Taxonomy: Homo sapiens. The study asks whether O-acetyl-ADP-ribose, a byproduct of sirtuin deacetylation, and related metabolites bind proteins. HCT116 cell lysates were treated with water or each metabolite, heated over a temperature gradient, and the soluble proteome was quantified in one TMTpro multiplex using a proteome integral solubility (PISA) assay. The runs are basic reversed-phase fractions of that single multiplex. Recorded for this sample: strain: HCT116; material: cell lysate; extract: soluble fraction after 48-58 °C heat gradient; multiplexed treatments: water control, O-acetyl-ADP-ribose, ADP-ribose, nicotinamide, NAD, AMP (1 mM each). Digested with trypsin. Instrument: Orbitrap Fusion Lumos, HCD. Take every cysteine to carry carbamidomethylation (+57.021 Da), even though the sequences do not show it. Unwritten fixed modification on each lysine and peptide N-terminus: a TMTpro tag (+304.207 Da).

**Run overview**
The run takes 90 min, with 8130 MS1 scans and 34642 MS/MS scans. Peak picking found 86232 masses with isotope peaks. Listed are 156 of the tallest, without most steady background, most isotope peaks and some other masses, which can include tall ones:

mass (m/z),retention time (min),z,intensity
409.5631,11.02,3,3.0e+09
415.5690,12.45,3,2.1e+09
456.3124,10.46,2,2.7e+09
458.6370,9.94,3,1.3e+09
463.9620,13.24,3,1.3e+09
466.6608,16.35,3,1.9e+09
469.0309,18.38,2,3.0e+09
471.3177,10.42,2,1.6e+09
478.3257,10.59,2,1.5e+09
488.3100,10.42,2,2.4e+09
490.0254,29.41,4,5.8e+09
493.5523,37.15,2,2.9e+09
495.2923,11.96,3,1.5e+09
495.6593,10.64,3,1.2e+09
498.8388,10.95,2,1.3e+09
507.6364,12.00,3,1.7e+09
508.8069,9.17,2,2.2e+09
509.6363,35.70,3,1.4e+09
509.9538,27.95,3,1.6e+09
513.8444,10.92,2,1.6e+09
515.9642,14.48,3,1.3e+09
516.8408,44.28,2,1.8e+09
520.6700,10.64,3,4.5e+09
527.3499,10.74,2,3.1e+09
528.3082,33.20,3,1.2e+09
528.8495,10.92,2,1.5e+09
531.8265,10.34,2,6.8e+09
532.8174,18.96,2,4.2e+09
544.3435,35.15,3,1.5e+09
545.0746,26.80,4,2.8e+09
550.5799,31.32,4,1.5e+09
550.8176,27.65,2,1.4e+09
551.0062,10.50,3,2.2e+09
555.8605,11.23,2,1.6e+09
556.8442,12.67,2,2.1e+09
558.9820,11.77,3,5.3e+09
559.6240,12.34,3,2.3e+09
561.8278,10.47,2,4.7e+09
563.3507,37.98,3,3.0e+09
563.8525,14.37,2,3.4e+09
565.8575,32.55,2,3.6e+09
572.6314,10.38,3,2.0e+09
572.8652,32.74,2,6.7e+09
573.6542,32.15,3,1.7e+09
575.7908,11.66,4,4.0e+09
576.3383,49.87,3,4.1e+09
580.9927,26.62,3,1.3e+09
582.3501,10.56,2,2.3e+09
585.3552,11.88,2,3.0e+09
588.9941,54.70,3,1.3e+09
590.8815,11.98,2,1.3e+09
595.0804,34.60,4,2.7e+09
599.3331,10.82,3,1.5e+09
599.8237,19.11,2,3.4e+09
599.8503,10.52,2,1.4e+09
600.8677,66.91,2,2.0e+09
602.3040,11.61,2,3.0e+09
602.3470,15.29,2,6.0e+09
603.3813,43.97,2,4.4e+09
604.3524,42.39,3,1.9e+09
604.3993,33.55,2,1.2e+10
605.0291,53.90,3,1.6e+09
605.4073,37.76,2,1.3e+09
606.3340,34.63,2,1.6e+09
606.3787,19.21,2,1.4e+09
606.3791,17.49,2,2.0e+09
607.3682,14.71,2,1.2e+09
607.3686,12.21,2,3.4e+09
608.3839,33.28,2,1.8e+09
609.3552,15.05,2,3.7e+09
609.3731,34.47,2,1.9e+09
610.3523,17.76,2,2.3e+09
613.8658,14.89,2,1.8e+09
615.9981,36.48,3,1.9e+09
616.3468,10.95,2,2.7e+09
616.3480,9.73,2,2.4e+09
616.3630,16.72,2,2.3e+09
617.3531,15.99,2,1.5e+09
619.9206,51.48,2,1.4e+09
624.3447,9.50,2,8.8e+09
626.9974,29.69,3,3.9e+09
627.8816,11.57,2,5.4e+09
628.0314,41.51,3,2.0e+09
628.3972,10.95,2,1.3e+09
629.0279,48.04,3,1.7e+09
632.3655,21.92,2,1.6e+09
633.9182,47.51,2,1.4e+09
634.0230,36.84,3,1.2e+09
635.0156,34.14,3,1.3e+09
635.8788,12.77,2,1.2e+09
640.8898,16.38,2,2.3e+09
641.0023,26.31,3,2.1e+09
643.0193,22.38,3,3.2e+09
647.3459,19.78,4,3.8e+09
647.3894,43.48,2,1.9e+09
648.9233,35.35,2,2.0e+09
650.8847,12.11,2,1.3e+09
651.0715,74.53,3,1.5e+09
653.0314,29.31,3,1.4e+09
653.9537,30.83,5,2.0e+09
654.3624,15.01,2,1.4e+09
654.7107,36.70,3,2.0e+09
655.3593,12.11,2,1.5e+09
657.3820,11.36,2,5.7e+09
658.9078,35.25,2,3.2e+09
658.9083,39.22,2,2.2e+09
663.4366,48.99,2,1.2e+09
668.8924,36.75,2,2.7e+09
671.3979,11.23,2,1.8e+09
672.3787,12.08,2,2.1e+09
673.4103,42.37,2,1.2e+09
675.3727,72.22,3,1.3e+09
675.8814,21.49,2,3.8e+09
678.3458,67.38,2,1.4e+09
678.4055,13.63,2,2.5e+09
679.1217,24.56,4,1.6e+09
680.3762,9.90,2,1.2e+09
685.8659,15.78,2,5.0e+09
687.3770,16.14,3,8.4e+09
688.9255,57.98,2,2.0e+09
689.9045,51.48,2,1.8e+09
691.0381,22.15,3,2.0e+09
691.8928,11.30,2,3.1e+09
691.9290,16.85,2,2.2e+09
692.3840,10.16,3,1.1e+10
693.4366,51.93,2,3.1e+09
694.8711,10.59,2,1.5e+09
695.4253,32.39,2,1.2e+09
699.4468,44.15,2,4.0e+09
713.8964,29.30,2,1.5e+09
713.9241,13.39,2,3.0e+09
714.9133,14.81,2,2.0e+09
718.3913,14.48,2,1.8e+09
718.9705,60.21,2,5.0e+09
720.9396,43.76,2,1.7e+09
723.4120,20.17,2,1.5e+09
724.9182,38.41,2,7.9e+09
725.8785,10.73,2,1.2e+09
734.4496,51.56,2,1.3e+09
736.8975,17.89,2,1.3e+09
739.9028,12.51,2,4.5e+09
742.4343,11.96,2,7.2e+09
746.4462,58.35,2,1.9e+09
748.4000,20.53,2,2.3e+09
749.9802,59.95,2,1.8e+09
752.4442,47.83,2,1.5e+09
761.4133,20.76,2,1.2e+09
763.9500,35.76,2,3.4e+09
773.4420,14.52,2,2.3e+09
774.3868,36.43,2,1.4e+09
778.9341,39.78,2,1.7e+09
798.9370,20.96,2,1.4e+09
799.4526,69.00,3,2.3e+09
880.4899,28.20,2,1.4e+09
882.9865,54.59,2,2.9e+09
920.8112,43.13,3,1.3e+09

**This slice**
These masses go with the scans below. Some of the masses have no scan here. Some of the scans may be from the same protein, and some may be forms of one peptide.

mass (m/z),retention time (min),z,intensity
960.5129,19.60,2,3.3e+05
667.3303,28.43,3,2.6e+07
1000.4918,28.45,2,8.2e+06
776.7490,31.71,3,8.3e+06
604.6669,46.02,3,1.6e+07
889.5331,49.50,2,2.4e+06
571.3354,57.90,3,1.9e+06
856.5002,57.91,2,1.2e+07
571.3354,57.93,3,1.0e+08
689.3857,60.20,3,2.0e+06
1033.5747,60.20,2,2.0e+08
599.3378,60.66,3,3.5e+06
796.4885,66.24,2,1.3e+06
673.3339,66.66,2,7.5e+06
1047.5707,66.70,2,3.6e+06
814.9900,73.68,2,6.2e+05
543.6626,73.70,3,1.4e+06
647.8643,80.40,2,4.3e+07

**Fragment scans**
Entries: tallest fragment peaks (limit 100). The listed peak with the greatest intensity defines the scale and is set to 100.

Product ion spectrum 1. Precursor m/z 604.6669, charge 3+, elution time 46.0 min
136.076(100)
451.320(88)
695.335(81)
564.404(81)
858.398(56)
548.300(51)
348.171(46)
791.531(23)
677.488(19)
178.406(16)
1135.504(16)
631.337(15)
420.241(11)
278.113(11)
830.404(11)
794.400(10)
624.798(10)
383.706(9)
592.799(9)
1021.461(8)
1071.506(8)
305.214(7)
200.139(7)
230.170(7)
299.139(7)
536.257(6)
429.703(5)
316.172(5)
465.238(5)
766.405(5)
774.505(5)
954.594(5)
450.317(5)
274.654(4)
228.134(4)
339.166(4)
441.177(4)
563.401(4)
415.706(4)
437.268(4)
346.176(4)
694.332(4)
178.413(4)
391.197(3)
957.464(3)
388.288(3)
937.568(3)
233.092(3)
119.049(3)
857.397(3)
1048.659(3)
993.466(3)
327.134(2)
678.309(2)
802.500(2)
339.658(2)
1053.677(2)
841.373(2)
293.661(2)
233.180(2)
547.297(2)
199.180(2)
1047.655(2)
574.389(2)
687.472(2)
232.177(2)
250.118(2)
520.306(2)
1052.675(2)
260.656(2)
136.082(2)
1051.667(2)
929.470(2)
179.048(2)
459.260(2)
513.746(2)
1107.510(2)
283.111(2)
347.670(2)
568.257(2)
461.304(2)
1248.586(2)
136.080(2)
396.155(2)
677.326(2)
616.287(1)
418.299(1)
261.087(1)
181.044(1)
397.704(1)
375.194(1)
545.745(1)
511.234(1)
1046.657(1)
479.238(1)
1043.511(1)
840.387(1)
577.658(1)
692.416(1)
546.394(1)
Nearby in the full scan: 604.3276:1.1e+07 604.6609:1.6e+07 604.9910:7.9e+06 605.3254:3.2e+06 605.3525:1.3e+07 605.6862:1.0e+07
Peak assignments: 136.076 -> imm. Y; 200.139 -> int(NL-28); 228.134 -> int(NL); 250.118 -> int(YN-28); 278.113 -> int(YN); 299.139 -> int(YY-28); 305.214 -> tag ion; 327.134 -> int(YY); 391.197 -> int(YNL); 420.241 -> b1; 441.177 -> int(YYN); 451.320 -> y1; 520.306 -> a2; 546.394 -> y2-18; 548.300 -> b2; 564.404 -> y2; 631.337 -> b3-64; 677.326 -> b3-18; 677.488 -> y3; 678.309 -> b3-17; 695.335 -> b3; 774.505 -> y4-17; 791.531 -> y4; 794.400 -> b4-64; 830.404 -> a4; 840.387 -> b4-18; 841.373 -> b4-17; 858.398 -> b4; 937.568 -> y5-17; 954.594 -> y5; 957.464 -> b5-64; 993.466 -> a5; 1021.461 -> b5; 1071.506 -> b6-64; 1107.510 -> a6; 1135.504 -> b6; 1248.586 -> b7
Best candidate: DQM(+15.99)YYNLLK
Estimated confidence: 99%
From: Leucine-rich PPR motif-containing protein, mitochondrial (LRPPRC, P42704)

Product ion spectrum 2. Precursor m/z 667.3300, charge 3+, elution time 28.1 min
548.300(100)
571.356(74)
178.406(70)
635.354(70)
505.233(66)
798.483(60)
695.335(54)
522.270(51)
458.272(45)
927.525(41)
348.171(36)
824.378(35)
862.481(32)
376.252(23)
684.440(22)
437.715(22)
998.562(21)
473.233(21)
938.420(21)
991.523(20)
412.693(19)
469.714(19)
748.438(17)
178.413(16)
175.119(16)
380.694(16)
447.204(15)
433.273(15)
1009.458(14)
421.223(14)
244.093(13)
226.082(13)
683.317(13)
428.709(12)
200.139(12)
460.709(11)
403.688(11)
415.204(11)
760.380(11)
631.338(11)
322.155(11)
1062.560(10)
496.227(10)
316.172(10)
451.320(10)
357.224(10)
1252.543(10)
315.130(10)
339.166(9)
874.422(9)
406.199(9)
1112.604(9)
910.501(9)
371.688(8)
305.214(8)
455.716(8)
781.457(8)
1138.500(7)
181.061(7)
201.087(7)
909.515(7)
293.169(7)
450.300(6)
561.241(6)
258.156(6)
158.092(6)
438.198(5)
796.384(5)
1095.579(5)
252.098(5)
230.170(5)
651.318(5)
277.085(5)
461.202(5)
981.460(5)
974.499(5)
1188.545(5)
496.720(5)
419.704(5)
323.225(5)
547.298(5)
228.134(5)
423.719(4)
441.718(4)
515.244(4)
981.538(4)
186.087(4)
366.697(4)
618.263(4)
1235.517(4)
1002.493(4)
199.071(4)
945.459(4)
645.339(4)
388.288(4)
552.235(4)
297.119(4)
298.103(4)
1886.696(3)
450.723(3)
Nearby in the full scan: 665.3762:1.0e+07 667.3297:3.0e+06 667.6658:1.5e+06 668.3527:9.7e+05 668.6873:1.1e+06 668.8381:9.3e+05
Peak assignments: 158.092 -> y1-17; 175.119 -> y1; 258.156 -> y2-64; 297.119 -> int(ENA-18); 305.214 -> tag ion; 315.130 -> int(ENA); 322.155 -> y2; 357.224 -> y3-64; 376.252 -> b1; 421.223 -> y3; 433.273 -> b2; 458.272 -> y4-64; 522.270 -> y4; 548.300 -> b3; 571.356 -> y5-64; 631.338 -> b4-64; 635.354 -> y5; 684.440 -> y6-64; 695.335 -> b4; 748.438 -> y6; 760.380 -> b5-64; 796.384 -> a5; 798.483 -> y7-64; 824.378 -> b5; 862.481 -> y7; 874.422 -> b6-64; 927.525 -> y8-64; 938.420 -> b6; 945.459 -> b7-64; 974.499 -> y8-17; 981.460 -> a7; 991.523 -> y8; 998.562 -> y9-64; 1009.458 -> b7; 1062.560 -> y9; 1112.604 -> y10-64; 1138.500 -> b8; 1188.545 -> b9-64; 1235.517 -> b9-17; 1252.543 -> b9
Best candidate: AGDM(+15.99)ENAENILTVM(+15.99)R
Estimated confidence: 99%
From: Leucine-rich PPR motif-containing protein, mitochondrial (LRPPRC, P42704)

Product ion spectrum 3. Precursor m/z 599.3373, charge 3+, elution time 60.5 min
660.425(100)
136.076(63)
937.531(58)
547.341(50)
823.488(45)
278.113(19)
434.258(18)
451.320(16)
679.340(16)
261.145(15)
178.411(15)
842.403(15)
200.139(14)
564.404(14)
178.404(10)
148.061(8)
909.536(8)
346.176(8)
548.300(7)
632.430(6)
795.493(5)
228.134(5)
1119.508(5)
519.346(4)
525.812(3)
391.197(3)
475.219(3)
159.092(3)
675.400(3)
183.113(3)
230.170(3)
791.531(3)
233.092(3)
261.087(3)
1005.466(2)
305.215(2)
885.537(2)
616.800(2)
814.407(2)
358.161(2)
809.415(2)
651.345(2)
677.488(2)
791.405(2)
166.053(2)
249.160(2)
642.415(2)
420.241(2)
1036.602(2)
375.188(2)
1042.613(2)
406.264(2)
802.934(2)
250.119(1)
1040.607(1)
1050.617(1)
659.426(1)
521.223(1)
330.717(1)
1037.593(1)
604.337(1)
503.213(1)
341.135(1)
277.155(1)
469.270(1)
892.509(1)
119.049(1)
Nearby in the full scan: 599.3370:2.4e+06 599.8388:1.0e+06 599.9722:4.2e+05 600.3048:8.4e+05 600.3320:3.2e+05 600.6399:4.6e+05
Compared with scan 1, this peptide measures about 15.99 Da lighter. The peaks in common include that scan's b1, b2, y1, y2, y3 and y4. Moved by the same mass: that scan's b3 to 679.340, b4 to 842.403, b5 to 1005.466, b6 to 1119.508.
Peak assignments: 136.076 -> imm. Y; 305.215 -> tag ion; 391.197 -> int(YNL); 420.241 -> b1; 451.320 -> y1; 548.300 -> b2; 564.404 -> y2; 651.345 -> a3; 677.488 -> y3; 679.340 -> b3; 791.531 -> y4; 814.407 -> a4; 842.403 -> b4; 1005.466 -> b5; 1119.508 -> b6
Best candidate: DQMYYNLLK
Estimated confidence: 99%
From: Leucine-rich PPR motif-containing protein, mitochondrial (LRPPRC, P42704)

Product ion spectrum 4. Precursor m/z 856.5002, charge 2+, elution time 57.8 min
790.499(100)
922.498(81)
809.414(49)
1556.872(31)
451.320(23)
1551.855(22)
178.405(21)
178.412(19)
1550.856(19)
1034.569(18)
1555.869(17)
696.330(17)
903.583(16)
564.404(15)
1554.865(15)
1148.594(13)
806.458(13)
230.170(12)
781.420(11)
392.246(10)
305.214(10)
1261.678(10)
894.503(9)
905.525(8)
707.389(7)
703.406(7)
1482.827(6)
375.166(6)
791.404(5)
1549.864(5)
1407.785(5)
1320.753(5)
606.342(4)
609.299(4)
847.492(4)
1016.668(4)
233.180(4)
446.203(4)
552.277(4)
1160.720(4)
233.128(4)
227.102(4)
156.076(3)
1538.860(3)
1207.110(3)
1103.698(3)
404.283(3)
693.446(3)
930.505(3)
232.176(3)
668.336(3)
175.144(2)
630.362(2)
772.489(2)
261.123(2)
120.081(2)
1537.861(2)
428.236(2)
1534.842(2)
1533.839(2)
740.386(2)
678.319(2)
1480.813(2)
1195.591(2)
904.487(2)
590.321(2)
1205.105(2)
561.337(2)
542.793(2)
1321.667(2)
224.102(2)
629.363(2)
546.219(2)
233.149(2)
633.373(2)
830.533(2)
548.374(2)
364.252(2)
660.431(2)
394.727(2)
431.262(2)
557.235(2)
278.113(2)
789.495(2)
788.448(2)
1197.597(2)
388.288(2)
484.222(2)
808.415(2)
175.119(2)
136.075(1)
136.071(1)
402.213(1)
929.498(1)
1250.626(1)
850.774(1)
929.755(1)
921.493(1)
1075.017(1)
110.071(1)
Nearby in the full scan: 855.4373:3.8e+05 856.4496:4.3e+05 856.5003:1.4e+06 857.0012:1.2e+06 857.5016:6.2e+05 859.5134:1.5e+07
Peak assignments: 227.102 -> int(PE); 305.214 -> tag ion; 364.252 -> a1; 392.246 -> b1; 451.320 -> y1; 552.277 -> b2; 564.404 -> y2; 609.299 -> b3; 668.336 -> a4; 678.319 -> b4-18; 693.446 -> y3; 696.330 -> b4; 772.489 -> y4-18; 781.420 -> a5; 790.499 -> y4; 791.404 -> b5-18; 809.414 -> b5; 847.492 -> precursor-18^2; 894.503 -> a6; 903.583 -> y5; 904.487 -> b6-18; 922.498 -> b6; 1016.668 -> y6; 1103.698 -> y7; 1148.594 -> b8; 1160.720 -> y8; 1261.678 -> b9; 1320.753 -> y9
Best candidate: SCGSLLPELK
Estimated confidence: 99%
From: Leucine-rich PPR motif-containing protein, mitochondrial (LRPPRC, P42704)

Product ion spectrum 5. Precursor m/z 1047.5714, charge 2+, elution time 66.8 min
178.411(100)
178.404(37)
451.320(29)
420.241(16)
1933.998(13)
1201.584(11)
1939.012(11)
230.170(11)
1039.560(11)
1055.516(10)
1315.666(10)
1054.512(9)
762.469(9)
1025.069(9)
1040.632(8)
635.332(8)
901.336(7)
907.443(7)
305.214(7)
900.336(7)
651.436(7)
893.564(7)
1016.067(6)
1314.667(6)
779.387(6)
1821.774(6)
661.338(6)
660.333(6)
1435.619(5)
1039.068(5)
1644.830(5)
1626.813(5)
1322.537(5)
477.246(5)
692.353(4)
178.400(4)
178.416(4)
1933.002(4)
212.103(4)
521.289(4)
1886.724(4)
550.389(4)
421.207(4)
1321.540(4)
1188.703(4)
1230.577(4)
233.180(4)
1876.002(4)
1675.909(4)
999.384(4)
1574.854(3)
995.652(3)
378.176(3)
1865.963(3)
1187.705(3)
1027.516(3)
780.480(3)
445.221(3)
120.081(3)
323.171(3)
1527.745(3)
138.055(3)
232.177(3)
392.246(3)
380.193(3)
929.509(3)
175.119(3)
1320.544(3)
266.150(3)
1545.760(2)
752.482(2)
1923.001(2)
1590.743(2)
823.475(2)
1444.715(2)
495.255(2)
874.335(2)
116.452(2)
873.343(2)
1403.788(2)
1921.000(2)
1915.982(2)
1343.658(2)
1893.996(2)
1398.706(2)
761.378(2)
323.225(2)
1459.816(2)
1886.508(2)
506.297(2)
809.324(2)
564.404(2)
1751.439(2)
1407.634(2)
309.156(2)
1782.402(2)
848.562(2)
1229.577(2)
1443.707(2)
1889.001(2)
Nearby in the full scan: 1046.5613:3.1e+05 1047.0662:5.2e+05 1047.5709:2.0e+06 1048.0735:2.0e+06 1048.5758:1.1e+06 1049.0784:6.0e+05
Peak assignments: 120.081 -> imm. F; 305.214 -> tag ion; 392.246 -> a1; 420.241 -> b1; 451.320 -> y1; 521.289 -> b2; 550.389 -> y2; 635.332 -> b3; 651.436 -> y3; 692.353 -> b4; 761.378 -> b5-18; 762.469 -> y4-18; 779.387 -> b5; 780.480 -> y4; 893.564 -> y5; 907.443 -> b6; 1039.068 -> precursor-17^2; 1040.632 -> y6; 1054.512 -> b7; 1055.516 -> b7 13C; 1187.705 -> y7; 1188.703 -> y7 13C; 1201.584 -> b8; 1314.667 -> b9; 1443.707 -> b10; 1444.715 -> b10 13C; 1459.816 -> y10
Best candidate: DTNGSQFFIT(+27.99)TVK
Estimated confidence: 90%
From: Peptidyl-prolyl cis-trans isomerase B (PPIB, P23284)

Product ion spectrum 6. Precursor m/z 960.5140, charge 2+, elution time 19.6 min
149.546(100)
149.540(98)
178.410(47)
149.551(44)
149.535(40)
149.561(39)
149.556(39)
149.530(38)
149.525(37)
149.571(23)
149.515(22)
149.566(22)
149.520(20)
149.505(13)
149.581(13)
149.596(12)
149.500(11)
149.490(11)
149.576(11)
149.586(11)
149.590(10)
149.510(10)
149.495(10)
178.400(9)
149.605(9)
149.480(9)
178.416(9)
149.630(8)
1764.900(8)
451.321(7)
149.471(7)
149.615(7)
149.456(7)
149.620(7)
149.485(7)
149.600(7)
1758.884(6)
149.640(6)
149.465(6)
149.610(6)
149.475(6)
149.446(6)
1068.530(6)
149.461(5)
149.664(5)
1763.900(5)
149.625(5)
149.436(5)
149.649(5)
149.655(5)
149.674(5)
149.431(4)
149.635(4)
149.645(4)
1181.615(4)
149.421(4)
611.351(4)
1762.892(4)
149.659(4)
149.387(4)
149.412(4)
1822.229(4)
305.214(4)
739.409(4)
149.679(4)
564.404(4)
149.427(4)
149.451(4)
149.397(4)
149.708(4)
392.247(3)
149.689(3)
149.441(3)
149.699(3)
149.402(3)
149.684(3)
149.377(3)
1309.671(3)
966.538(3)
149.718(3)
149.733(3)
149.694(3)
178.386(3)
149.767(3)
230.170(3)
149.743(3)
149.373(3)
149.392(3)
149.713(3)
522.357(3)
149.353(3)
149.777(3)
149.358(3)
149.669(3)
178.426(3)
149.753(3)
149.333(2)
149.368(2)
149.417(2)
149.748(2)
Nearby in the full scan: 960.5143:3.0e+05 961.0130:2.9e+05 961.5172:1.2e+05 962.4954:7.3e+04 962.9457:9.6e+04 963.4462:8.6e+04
Peak assignments: 305.214 -> tag ion; 392.247 -> b1; 451.321 -> y1; 611.351 -> y2; 739.409 -> y3; 966.538 -> y5; 1068.530 -> b7; 1181.615 -> b8; 1309.671 -> b9
Best candidate: SICSTTNIQCK
Estimated confidence: 90%
From: Ribonuclease 4 (RNASE4, P34096)

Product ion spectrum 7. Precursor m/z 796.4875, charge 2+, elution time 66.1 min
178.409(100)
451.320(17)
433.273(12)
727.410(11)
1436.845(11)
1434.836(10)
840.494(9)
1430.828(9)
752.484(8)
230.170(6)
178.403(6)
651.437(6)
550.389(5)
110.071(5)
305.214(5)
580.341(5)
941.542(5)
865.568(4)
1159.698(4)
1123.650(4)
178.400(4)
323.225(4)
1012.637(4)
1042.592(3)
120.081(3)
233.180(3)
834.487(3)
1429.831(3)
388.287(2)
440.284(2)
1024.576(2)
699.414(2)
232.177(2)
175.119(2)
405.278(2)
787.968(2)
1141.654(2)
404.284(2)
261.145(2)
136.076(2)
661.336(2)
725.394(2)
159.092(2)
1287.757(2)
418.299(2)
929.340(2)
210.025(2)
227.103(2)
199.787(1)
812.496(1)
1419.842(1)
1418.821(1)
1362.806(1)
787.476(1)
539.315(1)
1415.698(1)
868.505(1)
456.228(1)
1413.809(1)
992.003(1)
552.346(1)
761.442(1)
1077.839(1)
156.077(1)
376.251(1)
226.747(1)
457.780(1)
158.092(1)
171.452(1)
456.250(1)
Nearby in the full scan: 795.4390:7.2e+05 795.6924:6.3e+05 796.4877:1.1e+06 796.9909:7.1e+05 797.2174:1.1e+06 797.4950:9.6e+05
Compared with scan 5, the neutral mass is about 502.17 Da lighter. Recurring here: scan 5's y1, y2 and y3. Shifted by that mass: scan 5's b10 to 941.542 (b5 here).
Peak assignments: 120.081 -> imm. F; 305.214 -> tag ion; 405.278 -> a1; 433.273 -> b1; 451.320 -> y1; 550.389 -> y2; 552.346 -> a2; 580.341 -> b2; 651.437 -> y3; 699.414 -> a3; 727.410 -> b3; 752.484 -> y4; 787.968 -> precursor-17^2; 812.496 -> a4; 840.494 -> b4; 865.568 -> y5; 941.542 -> b5; 1012.637 -> y6; 1024.576 -> b6-18; 1042.592 -> b6; 1123.650 -> b7-18; 1141.654 -> b7; 1159.698 -> y7
Best candidate: QFFITTVK
Estimated confidence: 99%
From: Peptidyl-prolyl cis-trans isomerase B (PPIB, P23284)

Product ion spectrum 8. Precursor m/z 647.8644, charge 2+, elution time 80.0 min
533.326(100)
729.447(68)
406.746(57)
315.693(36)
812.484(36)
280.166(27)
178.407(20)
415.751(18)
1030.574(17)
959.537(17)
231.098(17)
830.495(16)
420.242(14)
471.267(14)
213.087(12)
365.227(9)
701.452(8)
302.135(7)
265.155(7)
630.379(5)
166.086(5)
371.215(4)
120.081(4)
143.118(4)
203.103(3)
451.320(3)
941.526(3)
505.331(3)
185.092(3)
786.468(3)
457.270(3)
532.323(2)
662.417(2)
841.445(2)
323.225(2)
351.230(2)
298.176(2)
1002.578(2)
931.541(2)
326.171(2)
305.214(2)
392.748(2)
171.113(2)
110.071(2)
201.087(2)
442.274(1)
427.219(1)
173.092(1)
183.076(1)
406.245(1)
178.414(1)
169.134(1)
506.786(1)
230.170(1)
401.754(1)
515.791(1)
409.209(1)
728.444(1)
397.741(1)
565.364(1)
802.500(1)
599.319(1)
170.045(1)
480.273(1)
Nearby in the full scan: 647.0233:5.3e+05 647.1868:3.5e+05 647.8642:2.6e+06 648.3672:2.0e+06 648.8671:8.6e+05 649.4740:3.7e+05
Peak assignments: 120.081 -> imm. F; 143.118 -> int(AV-28); 166.086 -> y1; 171.113 -> int(AV); 173.092 -> int(EA-28); 183.076 -> int(EA-18); 201.087 -> int(EA); 203.103 -> int(TE-28); 213.087 -> int(TE-18); 231.098 -> int(TE); 265.155 -> y2; 280.166 -> int(PVT-18); 298.176 -> int(PVT); 302.135 -> int(TEA); 305.214 -> tag ion; 420.242 -> b1; 427.219 -> int(PVTE); 505.331 -> a2; 533.326 -> b2; 630.379 -> b3; 701.452 -> a4; 729.447 -> b4; 802.500 -> a5; 812.484 -> b5-18; 830.495 -> b5; 931.541 -> a6; 941.526 -> b6-18; 959.537 -> b6; 1002.578 -> a7; 1030.574 -> b7
Best candidate: DLPVTEAVF
Estimated confidence: 99%
From: Leucine-rich PPR motif-containing protein, mitochondrial (LRPPRC, P42704)

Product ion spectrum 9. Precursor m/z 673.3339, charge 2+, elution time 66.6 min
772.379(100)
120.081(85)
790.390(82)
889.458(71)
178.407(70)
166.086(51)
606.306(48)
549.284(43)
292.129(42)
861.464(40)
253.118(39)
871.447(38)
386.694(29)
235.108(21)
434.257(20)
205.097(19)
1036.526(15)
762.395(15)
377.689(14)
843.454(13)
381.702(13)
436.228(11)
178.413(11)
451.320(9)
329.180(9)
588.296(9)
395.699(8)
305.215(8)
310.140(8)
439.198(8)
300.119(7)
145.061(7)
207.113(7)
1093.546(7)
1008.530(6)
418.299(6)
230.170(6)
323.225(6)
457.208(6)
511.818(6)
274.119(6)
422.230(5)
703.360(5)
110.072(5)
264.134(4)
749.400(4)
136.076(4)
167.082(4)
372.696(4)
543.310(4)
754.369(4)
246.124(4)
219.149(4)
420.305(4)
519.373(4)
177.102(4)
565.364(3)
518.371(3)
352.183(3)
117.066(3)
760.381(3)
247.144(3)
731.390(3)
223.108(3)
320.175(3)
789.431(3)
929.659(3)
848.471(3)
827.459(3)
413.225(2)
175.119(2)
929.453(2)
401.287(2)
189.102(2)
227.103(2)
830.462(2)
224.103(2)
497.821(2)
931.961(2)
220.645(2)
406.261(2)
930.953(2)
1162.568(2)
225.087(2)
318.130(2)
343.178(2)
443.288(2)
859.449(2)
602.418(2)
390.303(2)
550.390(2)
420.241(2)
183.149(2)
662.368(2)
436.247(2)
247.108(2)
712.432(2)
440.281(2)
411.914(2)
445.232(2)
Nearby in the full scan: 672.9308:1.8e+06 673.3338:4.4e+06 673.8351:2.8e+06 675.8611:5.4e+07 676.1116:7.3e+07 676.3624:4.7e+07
Peak assignments: 117.066 -> int(GS-28); 120.081 -> imm. F; 145.061 -> int(GS); 166.086 -> y1; 177.102 -> int(FG-28); 205.097 -> int(FG); 219.149 -> int(VF-28); 235.108 -> y2-18; 247.144 -> int(VF); 253.118 -> y2; 292.129 -> y3-18; 305.215 -> tag ion; 310.140 -> y3; 406.261 -> a1; 434.257 -> b1; 439.198 -> y4-18; 457.208 -> y4; 549.284 -> b2; 588.296 -> b3-18; 606.306 -> b3; 703.360 -> b4; 762.395 -> a5; 772.379 -> b5-18; 790.390 -> b5; 861.464 -> a6; 871.447 -> b6-18; 889.458 -> b6; 1008.530 -> a7; 1036.526 -> b7; 1093.546 -> b8; 1162.568 -> b9-18
Best candidate: EDGPSVFGSF
Estimated confidence: 99%
From: Leucine-rich PPR motif-containing protein, mitochondrial (LRPPRC, P42704)

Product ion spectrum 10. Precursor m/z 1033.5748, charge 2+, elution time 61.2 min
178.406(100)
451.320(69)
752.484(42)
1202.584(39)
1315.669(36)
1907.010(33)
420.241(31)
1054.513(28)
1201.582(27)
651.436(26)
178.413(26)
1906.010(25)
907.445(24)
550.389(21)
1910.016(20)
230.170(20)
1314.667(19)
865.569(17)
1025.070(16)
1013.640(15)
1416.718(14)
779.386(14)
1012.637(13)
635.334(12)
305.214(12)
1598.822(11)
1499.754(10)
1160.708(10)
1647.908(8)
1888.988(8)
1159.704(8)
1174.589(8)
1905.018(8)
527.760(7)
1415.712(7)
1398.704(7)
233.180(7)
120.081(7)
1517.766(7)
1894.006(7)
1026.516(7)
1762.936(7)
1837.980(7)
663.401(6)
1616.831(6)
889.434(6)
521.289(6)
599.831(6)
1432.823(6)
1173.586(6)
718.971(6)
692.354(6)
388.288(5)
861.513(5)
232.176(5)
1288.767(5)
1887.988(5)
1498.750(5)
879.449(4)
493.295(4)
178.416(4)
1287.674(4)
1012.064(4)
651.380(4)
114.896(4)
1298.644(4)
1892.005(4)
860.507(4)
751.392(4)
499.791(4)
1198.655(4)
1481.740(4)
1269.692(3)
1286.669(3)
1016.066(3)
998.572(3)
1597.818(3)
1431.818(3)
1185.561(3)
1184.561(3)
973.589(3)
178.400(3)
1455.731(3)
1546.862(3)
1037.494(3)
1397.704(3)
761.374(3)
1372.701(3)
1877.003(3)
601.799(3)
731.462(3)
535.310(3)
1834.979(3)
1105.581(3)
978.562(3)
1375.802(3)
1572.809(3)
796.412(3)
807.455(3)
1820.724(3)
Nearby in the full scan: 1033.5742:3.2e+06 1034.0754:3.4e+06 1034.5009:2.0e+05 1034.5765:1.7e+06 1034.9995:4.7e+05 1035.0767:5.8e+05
Relative to scan 5, this peptide measures about 27.99 Da lighter. The peaks in common include that scan's b5, b6, b7, b8, b9, y1, y2 and y3. Moved by the same mass: scan 5's b10 to 1415.712, y4 to 752.484, y5 to 865.569, y6 to 1012.637, y7 to 1159.704.
Peak assignments: 120.081 -> imm. F; 305.214 -> tag ion; 420.241 -> b1; 451.320 -> y1; 493.295 -> a2; 521.289 -> b2; 550.389 -> y2; 635.334 -> b3; 651.436 -> y3; 692.354 -> b4; 751.392 -> a5; 752.484 -> y4; 761.374 -> b5-18; 779.386 -> b5; 865.569 -> y5; 879.449 -> a6; 889.434 -> b6-18; 907.445 -> b6; 1012.637 -> y6; 1013.640 -> y6 13C; 1025.070 -> precursor-17^2; 1026.516 -> a7; 1037.494 -> b7-17; 1054.513 -> b7; 1159.704 -> y7; 1160.708 -> y7 13C; 1173.586 -> a8; 1174.589 -> a8 13C; 1184.561 -> b8-17; 1185.561 -> b8-17 13C; 1201.582 -> b8; 1202.584 -> b8 13C; 1286.669 -> a9; 1287.674 -> a9 13C; 1314.667 -> b9; 1397.704 -> b10-18; 1415.712 -> b10; 1431.818 -> y10; 1498.750 -> b11-18; 1597.818 -> b12-18
Best candidate: DTNGSQFFITTVK
Estimated confidence: 99%
From: Peptidyl-prolyl cis-trans isomerase B (PPIB, P23284)

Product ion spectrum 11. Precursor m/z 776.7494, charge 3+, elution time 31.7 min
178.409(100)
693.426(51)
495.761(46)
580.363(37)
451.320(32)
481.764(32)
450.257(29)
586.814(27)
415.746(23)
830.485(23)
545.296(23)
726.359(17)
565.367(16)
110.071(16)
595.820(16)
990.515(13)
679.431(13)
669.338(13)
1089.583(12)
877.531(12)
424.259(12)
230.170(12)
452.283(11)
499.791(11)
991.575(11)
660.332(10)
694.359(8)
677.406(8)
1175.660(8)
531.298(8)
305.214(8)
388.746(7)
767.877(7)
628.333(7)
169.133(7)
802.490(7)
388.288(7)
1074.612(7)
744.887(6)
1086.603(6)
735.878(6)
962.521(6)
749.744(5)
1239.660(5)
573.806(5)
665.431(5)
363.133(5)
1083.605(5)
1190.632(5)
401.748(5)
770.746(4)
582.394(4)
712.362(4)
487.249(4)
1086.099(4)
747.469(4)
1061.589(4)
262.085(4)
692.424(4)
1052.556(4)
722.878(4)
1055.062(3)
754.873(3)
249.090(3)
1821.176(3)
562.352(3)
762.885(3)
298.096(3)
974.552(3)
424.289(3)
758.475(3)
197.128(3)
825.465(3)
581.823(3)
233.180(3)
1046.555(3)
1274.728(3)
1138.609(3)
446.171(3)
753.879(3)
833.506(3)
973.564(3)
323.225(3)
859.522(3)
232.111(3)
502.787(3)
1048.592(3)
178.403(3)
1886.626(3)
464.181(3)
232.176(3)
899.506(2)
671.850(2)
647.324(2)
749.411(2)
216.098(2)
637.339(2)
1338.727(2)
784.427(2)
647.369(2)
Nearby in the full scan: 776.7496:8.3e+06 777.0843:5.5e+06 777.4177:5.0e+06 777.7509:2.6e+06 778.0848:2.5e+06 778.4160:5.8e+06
Peak assignments: 110.071 -> imm. H; 169.133 -> int(PV-28); 197.128 -> int(PV); 216.098 -> int(NT); 249.090 -> int(TM(+15.99)); 262.085 -> int(M(+15.99)N); 298.096 -> int(HC); 305.214 -> tag ion; 363.133 -> int(TM(+15.99)N); 388.746 -> y4^2; 415.746 -> b4^2; 424.289 -> a1; 451.320 -> y1; 452.283 -> b1; 464.181 -> int(TM(+15.99)NT); 487.249 -> b5-17^2; 495.761 -> b5^2; 545.296 -> b6^2; 562.352 -> y2-18; 565.367 -> b2; 580.363 -> y2; 586.814 -> b7-18^2; 595.820 -> b7^2; 660.332 -> b8-18^2; 665.431 -> a3; 669.338 -> b8^2; 679.431 -> y3; 693.426 -> b3; 726.359 -> b9^2; 758.475 -> y4-18; 767.877 -> b10-18^2; 770.746 -> precursor-18^3; 802.490 -> a4; 830.485 -> b4; 859.522 -> y5-18; 877.531 -> y5; 962.521 -> a5; 973.564 -> y6-18; 974.552 -> y6-17; 990.515 -> b5; 991.575 -> y6; 1061.589 -> a6; 1074.612 -> y7-64; 1089.583 -> b6; 1138.609 -> y7; 1175.660 -> y8-64; 1190.632 -> b7; 1239.660 -> y8; 1274.728 -> y9-64; 1338.727 -> y9
Best candidate: FLQHCVTM(+15.99)NTPVEK
Estimated confidence: 99%
From: Leucine-rich PPR motif-containing protein, mitochondrial (LRPPRC, P42704)

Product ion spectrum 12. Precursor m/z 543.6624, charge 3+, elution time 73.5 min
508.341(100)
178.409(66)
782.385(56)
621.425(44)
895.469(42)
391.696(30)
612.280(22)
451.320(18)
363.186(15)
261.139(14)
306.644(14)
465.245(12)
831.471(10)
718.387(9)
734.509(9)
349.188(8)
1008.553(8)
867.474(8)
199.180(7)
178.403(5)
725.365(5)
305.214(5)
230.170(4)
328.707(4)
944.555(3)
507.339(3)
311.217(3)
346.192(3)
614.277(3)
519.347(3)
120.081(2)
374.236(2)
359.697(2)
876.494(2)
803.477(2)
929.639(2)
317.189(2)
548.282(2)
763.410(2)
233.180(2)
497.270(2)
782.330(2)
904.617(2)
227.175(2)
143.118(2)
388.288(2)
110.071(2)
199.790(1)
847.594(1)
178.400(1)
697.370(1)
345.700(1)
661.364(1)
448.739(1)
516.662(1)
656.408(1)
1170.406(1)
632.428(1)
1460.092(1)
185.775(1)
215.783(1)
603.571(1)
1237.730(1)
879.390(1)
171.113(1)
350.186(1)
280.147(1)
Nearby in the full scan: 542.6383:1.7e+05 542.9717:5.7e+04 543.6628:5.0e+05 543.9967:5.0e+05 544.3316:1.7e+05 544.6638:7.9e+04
Peak assignments: 143.118 -> int(LG-28); 171.113 -> int(LG); 199.180 -> int(LL-28); 227.175 -> int(LL); 305.214 -> tag ion; 311.217 -> y3^2; 451.320 -> y1; 465.245 -> b1; 508.341 -> y2; 548.282 -> b2-64; 612.280 -> b2; 621.425 -> y3; 661.364 -> b3-64; 697.370 -> a3; 718.387 -> b4-64; 725.365 -> b3; 734.509 -> y4; 782.385 -> b4; 831.471 -> b5-64; 847.594 -> y5; 867.474 -> a5; 895.469 -> b5; 904.617 -> y6; 944.555 -> b6-64; 1008.553 -> b6
Best candidate: CM(+15.99)LGLLLGK
Estimated confidence: 99%
From: DCN1-like protein 4 (DCUN1D4, Q92564)

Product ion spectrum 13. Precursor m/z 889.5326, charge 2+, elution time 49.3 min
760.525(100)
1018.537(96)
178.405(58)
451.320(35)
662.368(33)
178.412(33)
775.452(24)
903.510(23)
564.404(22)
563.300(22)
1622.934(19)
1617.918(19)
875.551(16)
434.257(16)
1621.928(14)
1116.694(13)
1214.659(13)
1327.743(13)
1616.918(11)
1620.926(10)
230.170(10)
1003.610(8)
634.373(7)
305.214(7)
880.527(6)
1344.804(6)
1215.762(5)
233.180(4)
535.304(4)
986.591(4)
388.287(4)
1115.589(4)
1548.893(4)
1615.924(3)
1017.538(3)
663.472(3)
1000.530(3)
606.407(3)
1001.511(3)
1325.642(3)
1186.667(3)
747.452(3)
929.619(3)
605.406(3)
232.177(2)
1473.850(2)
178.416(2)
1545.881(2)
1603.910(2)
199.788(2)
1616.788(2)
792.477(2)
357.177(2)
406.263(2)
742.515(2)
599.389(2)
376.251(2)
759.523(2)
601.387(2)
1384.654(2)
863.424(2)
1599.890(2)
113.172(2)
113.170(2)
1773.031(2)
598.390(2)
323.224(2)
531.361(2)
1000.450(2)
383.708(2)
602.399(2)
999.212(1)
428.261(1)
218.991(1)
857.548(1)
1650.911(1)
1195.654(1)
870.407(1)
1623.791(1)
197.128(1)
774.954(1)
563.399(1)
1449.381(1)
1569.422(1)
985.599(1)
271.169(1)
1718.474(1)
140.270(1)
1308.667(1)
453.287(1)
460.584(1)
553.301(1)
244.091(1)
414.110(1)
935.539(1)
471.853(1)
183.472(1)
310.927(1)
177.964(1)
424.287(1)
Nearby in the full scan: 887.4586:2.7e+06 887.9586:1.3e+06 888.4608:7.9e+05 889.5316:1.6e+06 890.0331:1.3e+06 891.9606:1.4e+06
Peak assignments: 197.128 -> int(PV); 244.091 -> int(QD); 305.214 -> tag ion; 357.177 -> int(LQD); 406.263 -> a1; 434.257 -> b1; 451.320 -> y1; 535.304 -> a2; 563.300 -> b2; 564.404 -> y2; 634.373 -> a3; 662.368 -> b3; 663.472 -> y3; 742.515 -> y4-18; 747.452 -> a4; 760.525 -> y4; 775.452 -> b4; 857.548 -> y5-18; 875.551 -> y5; 880.527 -> precursor-18^2; 903.510 -> b5; 985.599 -> y6-18; 986.591 -> y6-17; 1000.530 -> b6-18; 1001.511 -> b6-17; 1003.610 -> y6; 1018.537 -> b6; 1115.589 -> b7; 1116.694 -> y7; 1186.667 -> a8; 1214.659 -> b8; 1215.762 -> y8; 1327.743 -> b9; 1344.804 -> y9
Best candidate: EEVLQDPVLK
Estimated confidence: 99%
From: Dehydrogenase/reductase SDR family member 1 (DHRS1, Q96LJ7)

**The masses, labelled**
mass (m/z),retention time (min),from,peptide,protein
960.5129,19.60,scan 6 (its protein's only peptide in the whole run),SICSTTNIQCK,RNASE4 (rests on one peptide)
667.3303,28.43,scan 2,AGDM(+15.99)ENAENILTVM(+15.99)R,LRPPRC
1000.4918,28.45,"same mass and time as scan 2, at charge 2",AGDM(+15.99)ENAENILTVM(+15.99)R,LRPPRC
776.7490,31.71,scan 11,FLQHCVTM(+15.99)NTPVEK,LRPPRC
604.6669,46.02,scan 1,DQM(+15.99)YYNLLK,LRPPRC
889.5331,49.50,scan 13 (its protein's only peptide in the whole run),EEVLQDPVLK,DHRS1 (rests on one peptide)
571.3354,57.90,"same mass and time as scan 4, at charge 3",SCGSLLPELK,LRPPRC
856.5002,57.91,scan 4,SCGSLLPELK,LRPPRC
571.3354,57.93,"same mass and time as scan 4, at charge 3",SCGSLLPELK,LRPPRC
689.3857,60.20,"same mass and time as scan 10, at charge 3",DTNGSQFFITTVK,PPIB
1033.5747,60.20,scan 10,DTNGSQFFITTVK,PPIB
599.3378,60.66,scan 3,DQMYYNLLK,LRPPRC
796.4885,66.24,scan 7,QFFITTVK,PPIB
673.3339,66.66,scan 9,EDGPSVFGSF,LRPPRC
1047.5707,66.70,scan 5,DTNGSQFFIT(+27.99)TVK,PPIB
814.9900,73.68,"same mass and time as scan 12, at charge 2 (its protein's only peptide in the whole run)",CM(+15.99)LGLLLGK,DCUN1D4 (rests on one peptide)
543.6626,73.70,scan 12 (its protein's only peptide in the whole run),CM(+15.99)LGLLLGK,DCUN1D4 (rests on one peptide)
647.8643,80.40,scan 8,DLPVTEAVF,LRPPRC

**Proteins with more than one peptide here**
- Scans 1, 2, 3, 4, 8, 9 and 11: 6 peptides of Leucine-rich PPR motif-containing protein, mitochondrial (LRPPRC, P42704). These scans cover residues 129-138, 227-235, 245-259, 366-389 and 955-963 of its 1394 residues.
- Scans 5, 7 and 10: 2 peptides of Peptidyl-prolyl cis-trans isomerase B (PPIB, P23284). These scans cover residues 146-158 of its 216 residues.